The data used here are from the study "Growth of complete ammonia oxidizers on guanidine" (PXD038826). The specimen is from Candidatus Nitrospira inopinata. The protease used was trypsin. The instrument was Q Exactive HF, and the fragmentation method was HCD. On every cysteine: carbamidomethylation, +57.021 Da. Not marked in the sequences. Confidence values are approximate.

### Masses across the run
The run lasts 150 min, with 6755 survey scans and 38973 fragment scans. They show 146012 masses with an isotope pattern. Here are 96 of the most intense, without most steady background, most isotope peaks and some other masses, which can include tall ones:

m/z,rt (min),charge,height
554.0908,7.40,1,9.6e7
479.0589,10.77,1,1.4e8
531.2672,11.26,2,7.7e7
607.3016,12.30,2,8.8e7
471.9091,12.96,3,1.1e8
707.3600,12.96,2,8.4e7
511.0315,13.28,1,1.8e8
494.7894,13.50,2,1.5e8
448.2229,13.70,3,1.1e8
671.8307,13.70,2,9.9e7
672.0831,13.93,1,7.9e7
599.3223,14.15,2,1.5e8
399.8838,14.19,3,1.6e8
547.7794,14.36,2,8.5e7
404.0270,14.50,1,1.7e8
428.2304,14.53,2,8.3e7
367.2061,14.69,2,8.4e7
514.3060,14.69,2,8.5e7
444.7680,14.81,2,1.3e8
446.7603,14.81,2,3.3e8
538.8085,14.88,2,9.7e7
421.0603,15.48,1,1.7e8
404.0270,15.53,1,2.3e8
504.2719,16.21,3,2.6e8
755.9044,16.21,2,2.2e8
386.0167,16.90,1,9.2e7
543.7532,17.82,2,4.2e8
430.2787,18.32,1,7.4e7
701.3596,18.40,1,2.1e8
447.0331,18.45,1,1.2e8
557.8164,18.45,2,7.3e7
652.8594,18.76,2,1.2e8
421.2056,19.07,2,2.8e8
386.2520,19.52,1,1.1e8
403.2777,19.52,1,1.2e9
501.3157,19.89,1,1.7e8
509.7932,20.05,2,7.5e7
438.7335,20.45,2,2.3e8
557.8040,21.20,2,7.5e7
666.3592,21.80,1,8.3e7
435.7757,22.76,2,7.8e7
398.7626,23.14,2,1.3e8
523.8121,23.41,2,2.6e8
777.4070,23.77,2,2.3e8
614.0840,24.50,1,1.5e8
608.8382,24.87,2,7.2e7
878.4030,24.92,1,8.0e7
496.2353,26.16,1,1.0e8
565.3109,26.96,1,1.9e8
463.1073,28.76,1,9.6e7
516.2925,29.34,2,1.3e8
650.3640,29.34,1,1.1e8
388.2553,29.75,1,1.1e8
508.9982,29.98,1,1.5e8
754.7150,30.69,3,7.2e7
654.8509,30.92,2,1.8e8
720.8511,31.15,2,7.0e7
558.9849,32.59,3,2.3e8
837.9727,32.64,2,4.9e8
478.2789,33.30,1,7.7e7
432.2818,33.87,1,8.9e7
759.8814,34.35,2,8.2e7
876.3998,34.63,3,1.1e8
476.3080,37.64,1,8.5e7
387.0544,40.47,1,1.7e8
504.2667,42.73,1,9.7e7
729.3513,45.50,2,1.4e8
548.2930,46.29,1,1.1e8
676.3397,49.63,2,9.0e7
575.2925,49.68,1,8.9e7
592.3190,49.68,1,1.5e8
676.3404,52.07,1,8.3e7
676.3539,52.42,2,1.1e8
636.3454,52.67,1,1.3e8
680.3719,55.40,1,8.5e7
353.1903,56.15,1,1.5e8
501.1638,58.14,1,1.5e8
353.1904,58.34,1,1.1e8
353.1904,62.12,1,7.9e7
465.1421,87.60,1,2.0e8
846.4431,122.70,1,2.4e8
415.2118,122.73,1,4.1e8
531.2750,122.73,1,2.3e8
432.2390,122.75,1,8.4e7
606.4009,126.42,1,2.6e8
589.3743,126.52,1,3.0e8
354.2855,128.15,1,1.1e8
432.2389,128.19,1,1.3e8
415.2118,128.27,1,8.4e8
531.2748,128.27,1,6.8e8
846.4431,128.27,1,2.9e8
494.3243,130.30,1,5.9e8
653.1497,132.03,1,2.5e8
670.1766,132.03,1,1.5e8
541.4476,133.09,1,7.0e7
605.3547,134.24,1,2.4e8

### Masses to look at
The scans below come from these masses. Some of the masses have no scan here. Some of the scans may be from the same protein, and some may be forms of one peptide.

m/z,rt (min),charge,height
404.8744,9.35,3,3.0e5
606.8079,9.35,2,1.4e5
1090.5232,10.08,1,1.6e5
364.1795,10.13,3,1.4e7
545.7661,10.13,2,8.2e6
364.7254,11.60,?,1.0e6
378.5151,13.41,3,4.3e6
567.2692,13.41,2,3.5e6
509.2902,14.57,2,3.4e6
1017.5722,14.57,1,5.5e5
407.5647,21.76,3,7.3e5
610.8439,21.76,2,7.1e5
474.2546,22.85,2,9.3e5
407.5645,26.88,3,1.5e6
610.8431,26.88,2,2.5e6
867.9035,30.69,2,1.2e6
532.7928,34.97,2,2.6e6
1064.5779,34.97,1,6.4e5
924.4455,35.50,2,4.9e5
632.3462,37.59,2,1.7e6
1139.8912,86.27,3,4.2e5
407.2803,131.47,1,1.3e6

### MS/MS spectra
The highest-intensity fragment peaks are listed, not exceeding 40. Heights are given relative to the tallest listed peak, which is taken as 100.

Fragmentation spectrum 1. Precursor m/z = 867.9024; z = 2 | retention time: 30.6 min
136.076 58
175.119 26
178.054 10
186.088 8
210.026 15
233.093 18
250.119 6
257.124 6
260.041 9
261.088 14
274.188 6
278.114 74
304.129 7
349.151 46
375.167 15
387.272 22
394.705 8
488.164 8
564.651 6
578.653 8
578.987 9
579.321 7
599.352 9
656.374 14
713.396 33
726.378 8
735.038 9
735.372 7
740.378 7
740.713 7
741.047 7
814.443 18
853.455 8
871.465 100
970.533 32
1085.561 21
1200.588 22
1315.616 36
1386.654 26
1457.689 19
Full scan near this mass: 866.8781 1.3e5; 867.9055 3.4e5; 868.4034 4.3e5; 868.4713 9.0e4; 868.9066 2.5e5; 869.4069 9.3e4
Putative IDs:
1. YNAADDDVGTGGPDLVR (99%)
Explained peaks:
175.119: y1
274.188: y2
387.272: y3
599.352: y5
656.374: y6
713.396: y7
814.443: y8
871.465: y9
970.533: y10
1085.561: y11
1200.588: y12
1315.616: y13
1386.654: y14
1457.689: y15
278.114: b2
349.151: b3
853.455: y9-H2O
261.088: b2-NH3
250.119: a2
186.088: int NA
257.124: int NAA
136.076: imm Y

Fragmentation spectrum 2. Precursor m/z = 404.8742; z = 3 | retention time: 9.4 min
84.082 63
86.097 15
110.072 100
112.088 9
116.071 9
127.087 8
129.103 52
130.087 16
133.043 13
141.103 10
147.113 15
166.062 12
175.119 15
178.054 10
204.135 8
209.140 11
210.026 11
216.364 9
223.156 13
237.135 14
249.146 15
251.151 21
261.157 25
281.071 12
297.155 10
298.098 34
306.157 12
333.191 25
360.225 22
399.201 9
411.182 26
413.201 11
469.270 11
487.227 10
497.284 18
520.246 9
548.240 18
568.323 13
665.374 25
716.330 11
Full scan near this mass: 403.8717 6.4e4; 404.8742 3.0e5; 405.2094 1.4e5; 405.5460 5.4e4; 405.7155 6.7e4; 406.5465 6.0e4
Putative IDs:
1. CHLHPAHVGGK (99%)
Explained peaks:
147.113: y1
204.135: y2
261.157: y3
360.225: y4
497.284: y5
249.146: y5++
568.323: y6
665.374: y7
333.191: y7++
298.098: b2
411.182: b3
548.240: b4
716.330: b6
129.103: y1-H2O
130.087: y1-NH3
133.043: a1
520.246: a4
399.201: precursor-NH3+++
209.140: int HV-CO
223.156: int HL-CO
237.135: int HV
251.151: int HL
306.157: int HPA
84.082: imm K-NH3
86.097: imm L/I
110.072: imm H

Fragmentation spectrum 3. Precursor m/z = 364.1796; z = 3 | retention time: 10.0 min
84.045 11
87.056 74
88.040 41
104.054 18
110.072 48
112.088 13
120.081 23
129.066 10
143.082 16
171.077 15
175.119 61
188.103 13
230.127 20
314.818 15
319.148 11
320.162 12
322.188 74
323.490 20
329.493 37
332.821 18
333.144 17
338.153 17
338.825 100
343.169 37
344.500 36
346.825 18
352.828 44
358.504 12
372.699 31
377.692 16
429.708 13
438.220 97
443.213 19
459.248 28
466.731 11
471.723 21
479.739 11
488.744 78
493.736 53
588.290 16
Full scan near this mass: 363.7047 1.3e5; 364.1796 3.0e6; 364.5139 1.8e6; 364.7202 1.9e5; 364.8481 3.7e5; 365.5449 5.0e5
Putative IDs:
1. NTMREHFR (99%)
Explained peaks:
175.119: y1
322.188: y2
459.248: y3
230.127: y3++
588.290: y4
372.699: y5++
438.220: y6++
488.744: y7++
429.708: y6-NH3++
479.739: y7-H2O++
87.056: a1
188.103: a2
319.148: a3
358.504: precursor-NH3+++
84.045: imm E-H2O
104.054: imm M
110.072: imm H
112.088: imm R-NH3
120.081: imm F

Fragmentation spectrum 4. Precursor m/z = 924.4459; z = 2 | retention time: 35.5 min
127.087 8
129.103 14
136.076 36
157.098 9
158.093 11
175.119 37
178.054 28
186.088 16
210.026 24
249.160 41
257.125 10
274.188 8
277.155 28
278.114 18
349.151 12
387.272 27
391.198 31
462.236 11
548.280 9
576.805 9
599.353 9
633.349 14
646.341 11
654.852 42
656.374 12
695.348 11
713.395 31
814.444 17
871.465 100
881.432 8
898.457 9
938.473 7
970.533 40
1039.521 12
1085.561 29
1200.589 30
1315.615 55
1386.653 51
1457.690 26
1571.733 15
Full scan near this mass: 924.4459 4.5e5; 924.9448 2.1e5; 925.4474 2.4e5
Relative to scan 1, this peptide measures about 113.09 Da heavier. Recurring here: that scan's y8, y9, y10, y11, y12, y13, y14 and y15. Shifted by that mass: that scan's b2 to 391.198 (b3 here), b3 to 462.236 (b4 here).
Putative IDs:
1. LYNAADDDVGTGGPDLVR (99%)
Explained peaks:
175.119: y1
274.188: y2
387.272: y3
599.353: y5
656.374: y6
713.395: y7
814.444: y8
871.465: y9
970.533: y10
1085.561: y11
1200.589: y12
1315.615: y13
1386.653: y14
1457.690: y15
1571.733: y16
277.155: b2
391.198: b3
462.236: b4
158.093: y1-NH3
249.160: a2
129.103: int VG-CO
157.098: int VG
186.088: int NA
257.125: int NAA
278.114: int YN
349.151: int YNA
136.076: imm Y

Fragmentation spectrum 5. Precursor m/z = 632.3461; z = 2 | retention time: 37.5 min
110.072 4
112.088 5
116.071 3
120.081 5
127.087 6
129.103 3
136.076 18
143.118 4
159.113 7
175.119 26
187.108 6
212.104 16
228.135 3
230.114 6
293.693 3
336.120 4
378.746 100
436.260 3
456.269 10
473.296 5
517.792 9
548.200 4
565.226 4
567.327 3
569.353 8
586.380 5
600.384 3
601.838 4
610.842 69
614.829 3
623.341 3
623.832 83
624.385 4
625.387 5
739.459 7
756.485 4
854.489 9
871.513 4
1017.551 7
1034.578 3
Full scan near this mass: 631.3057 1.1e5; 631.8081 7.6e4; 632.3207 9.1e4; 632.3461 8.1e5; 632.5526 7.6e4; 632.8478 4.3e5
Putative IDs:
1. [Carbamyl]-SVYDGLIAARR (85%)
Explained peaks:
175.119: y1
473.296: y4
586.380: y5
293.693: y5++
756.485: y7
378.746: y7++
871.513: y8
436.260: y8++
1034.578: y9
517.792: y9++
567.327: y10++
230.114: b2
565.226: b5
456.269: y4-NH3
569.353: y5-NH3
739.459: y7-NH3
854.489: y8-NH3
1017.551: y9-NH3
212.104: b2-H2O
623.341: precursor-H2O++
623.832: precursor-NH3++
336.120: int YDG
112.088: imm R-NH3
136.076: imm Y

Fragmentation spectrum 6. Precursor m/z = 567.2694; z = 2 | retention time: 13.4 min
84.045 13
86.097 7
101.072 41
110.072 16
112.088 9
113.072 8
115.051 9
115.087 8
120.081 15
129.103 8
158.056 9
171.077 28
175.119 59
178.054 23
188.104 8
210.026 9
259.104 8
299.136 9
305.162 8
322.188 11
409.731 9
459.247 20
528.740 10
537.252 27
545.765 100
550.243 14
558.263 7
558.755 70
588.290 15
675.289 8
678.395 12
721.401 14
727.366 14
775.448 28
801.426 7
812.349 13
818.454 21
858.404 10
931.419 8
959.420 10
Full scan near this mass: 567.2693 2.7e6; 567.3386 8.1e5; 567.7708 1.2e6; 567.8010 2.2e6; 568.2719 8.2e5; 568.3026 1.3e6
Relative to scan 3, this peptide measures about 43.01 Da heavier. Recurring here: that scan's y1, y2, y3 and y4.
Putative IDs:
1. [Carbamyl]-NTMREHFR (90%)
Explained peaks:
175.119: y1
322.188: y2
459.247: y3
588.290: y4
158.056: b1
259.104: b2
675.289: b5
812.349: b6
959.420: b7
305.162: y2-NH3
727.366: y5-NH3
858.404: y6-NH3
931.419: a7
558.263: precursor-H2O++
558.755: precursor-NH3++
84.045: imm E-H2O
110.072: imm H
112.088: imm R-NH3
120.081: imm F

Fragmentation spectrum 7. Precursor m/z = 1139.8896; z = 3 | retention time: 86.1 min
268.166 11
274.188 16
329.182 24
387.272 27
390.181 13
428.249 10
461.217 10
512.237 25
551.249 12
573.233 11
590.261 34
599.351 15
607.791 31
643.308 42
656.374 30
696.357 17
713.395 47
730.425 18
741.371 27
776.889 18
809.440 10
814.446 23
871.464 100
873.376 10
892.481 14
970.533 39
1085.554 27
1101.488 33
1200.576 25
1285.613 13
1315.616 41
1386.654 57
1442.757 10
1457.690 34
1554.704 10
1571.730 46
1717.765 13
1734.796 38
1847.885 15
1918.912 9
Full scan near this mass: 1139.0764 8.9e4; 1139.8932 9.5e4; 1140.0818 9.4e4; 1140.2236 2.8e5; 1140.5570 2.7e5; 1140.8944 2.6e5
Putative IDs:
1. K[Carbamyl]SMAEPDALDLALTALYNAADDDVGTGGPDLVR (45%)
2. [Carbamyl]-KSMAEPDALDLALTALYNAADDDVGTGGPDLVR (45%)
Explained peaks (top candidate):
274.188: y2
387.272: y3
599.351: y5
656.374: y6
713.395: y7
814.446: y8
871.464: y9
970.533: y10
1085.554: y11
1200.576: y12
1315.616: y13
1386.654: y14
1457.690: y15
1571.730: y16
1734.796: y17
1847.885: y18
1918.912: y19
390.181: b3
461.217: b4
590.261: b5
873.376: b8
1101.488: b10
551.249: b10++
607.791: b11++
1285.613: b12
643.308: b12++
1554.704: y16-NH3
1717.765: y17-NH3
573.233: b5-NH3
741.371: b14-H2O++
776.889: b15-H2O++
512.237: int PDALD

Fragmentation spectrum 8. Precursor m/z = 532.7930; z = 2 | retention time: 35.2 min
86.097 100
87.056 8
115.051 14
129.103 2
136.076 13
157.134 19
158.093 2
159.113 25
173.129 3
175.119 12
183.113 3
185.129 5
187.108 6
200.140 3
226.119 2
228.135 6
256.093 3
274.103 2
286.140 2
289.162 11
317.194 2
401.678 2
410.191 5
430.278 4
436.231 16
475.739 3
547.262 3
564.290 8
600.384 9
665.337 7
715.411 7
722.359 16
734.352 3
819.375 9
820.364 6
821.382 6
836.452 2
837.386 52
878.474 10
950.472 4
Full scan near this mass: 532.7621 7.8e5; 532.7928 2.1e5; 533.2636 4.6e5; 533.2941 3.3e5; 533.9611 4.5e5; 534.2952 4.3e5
Putative IDs:
1. SVYDGLIAAR (99%)
Explained peaks:
175.119: y1
317.194: y3
430.278: y4
600.384: y6
715.411: y7
878.474: y8
187.108: b2
158.093: y1-NH3
159.113: a2
157.134: int IA-CO
185.129: int IA
286.140: int DGL
86.097: imm L/I
136.076: imm Y

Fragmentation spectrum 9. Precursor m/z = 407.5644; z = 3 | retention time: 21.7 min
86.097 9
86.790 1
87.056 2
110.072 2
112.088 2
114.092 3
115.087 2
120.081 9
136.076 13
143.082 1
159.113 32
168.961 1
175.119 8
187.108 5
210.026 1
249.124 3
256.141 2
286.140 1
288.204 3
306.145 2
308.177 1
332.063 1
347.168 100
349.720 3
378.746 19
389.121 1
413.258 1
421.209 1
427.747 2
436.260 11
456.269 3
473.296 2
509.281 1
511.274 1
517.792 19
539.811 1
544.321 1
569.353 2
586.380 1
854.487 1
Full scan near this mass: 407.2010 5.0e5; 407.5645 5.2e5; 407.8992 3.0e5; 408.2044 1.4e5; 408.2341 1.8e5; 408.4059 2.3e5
Against scan 5, the neutral mass is about 43.01 Da lighter. The peaks in common include that scan's y1, y4, y5, y7++, y8++ and y9++. Shifted by that mass: scan 5's b2 to 187.108.
Putative IDs:
1. SVYDGLIAARR (99%)
Explained peaks:
175.119: y1
473.296: y4
586.380: y5
378.746: y7++
436.260: y8++
517.792: y9++
187.108: b2
456.269: y4-NH3
569.353: y5-NH3
854.487: y8-NH3
427.747: y8-NH3++
509.281: y9-NH3++
159.113: a2
115.087: int AA-CO
143.082: int AA
286.140: int DGL
86.097: imm L/I
112.088: imm R-NH3
136.076: imm Y

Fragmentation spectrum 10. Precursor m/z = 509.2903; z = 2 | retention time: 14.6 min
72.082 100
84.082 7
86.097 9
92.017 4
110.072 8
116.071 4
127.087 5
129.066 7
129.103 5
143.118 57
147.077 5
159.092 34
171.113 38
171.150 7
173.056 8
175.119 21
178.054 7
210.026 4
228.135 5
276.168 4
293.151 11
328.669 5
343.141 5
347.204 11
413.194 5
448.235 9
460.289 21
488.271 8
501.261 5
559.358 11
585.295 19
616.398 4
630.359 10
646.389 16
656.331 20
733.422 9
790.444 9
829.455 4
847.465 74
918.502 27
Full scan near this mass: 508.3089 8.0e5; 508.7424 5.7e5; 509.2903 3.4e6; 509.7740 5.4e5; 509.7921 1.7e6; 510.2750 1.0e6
Putative IDs:
1. VAGGSSVIATR (99%)
Explained peaks:
175.119: y1
276.168: y2
347.204: y3
460.289: y4
559.358: y5
646.389: y6
733.422: y7
790.444: y8
847.465: y9
918.502: y10
171.113: b2
228.135: b3
829.455: y9-H2O
143.118: a2
129.066: int AG
72.082: imm V
86.097: imm L/I

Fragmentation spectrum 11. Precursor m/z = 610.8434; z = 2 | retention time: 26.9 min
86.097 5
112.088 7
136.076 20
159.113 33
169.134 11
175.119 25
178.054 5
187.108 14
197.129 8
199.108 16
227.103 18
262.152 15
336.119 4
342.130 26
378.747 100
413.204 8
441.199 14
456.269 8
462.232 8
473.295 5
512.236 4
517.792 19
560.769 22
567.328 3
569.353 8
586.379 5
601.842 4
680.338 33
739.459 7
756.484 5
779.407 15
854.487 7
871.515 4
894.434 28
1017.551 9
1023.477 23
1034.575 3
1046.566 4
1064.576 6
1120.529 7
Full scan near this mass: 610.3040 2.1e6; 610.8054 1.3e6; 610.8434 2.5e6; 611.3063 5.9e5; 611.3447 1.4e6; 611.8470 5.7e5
The same neutral mass as scan 9, at another charge, but 5 min later. The peaks in common include that scan's b2, y1, y4, y5, y7++ and y9++.
Putative IDs:
1. SVYDGLIAARR (99%)
Explained peaks:
175.119: y1
473.295: y4
586.379: y5
756.484: y7
378.747: y7++
871.515: y8
1034.575: y9
517.792: y9++
567.328: y10++
187.108: b2
1046.566: b10
456.269: y4-NH3
569.353: y5-NH3
739.459: y7-NH3
854.487: y8-NH3
1017.551: y9-NH3
159.113: a2
601.842: precursor-H2O++
336.119: int YDG
86.097: imm L/I
112.088: imm R-NH3
136.076: imm Y
Probable co-eluting peptide: VPEDVAFAESR, charge 2, m/z 610.30; its peaks: b2 197.129, y2 262.152, b4 441.199, y4 462.232, y6 680.338, y7 779.407, y8 894.434, y9 1023.477, y10 1120.529

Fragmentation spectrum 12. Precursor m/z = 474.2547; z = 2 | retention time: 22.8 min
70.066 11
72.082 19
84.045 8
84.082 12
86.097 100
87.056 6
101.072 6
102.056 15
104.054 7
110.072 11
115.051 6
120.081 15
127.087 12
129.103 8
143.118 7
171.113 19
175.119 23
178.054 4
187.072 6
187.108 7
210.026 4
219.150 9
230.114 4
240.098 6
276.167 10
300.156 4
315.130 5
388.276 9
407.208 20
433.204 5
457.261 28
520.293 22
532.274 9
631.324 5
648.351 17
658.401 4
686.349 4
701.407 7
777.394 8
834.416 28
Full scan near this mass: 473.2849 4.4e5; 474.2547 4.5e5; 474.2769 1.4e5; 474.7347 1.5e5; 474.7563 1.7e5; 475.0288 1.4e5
Putative IDs:
1. LGEQLMTR (99%)
Explained peaks:
175.119: y1
276.167: y2
407.208: y3
520.293: y4
648.351: y5
777.394: y6
834.416: y7
171.113: b2
300.156: b3
631.324: y5-NH3
143.118: a2
187.072: int GE
315.130: int GEQ
84.045: imm E-H2O
86.097: imm L/I
101.072: imm Q
102.056: imm E
104.054: imm M

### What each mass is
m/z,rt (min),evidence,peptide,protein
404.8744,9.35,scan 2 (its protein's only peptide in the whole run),CHLHPAHVGGK,EfeO-type cupredoxin-like domain-containing protein (A0A0S4KQZ4) (rests on one peptide)
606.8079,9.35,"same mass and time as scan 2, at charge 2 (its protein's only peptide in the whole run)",CHLHPAHVGGK,EfeO-type cupredoxin-like domain-containing protein (A0A0S4KQZ4) (rests on one peptide)
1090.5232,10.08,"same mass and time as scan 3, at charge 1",NTMREHFR,prcB
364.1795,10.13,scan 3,NTMREHFR,prcB
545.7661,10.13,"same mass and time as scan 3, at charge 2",NTMREHFR,prcB
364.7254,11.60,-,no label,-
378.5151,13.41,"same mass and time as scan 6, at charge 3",[Carbamyl]-NTMREHFR,prcB
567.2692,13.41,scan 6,[Carbamyl]-NTMREHFR,prcB
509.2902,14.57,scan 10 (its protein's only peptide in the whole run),VAGGSSVIATR,DUF5666 domain-containing protein (A0A0S4KWN8) (rests on one peptide)
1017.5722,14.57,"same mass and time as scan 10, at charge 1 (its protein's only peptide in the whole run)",VAGGSSVIATR,DUF5666 domain-containing protein (A0A0S4KWN8) (rests on one peptide)
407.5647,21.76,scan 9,SVYDGLIAARR,prcB
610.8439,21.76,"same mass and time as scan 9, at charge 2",SVYDGLIAARR,prcB
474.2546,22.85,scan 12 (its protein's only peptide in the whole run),LGEQLMTR,Uncharacterized protein (A0A0S4KLB8) (rests on one peptide)
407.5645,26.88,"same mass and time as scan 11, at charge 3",SVYDGLIAARR,prcB
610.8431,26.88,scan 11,SVYDGLIAARR,prcB
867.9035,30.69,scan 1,YNAADDDVGTGGPDLVR,prcB
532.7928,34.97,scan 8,SVYDGLIAAR,prcB
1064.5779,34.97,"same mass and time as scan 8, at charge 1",SVYDGLIAAR,prcB
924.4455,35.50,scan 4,LYNAADDDVGTGGPDLVR,prcB
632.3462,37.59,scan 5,[Carbamyl]-SVYDGLIAARR,prcB
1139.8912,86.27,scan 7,K[Carbamyl]SMAEPDALDLALTALYNAADDDVGTGGPDLVR (site uncertain),prcB
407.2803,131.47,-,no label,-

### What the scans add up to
- Scans 1, 3, 4, 5, 6, 7, 8, 9 and 11: 6 peptides of Proteasome subunit beta (prcB, A0A0S4KUX8, Candidatus Nitrospira). These scans cover residues 201-241 and 265-275 of its 279 residues.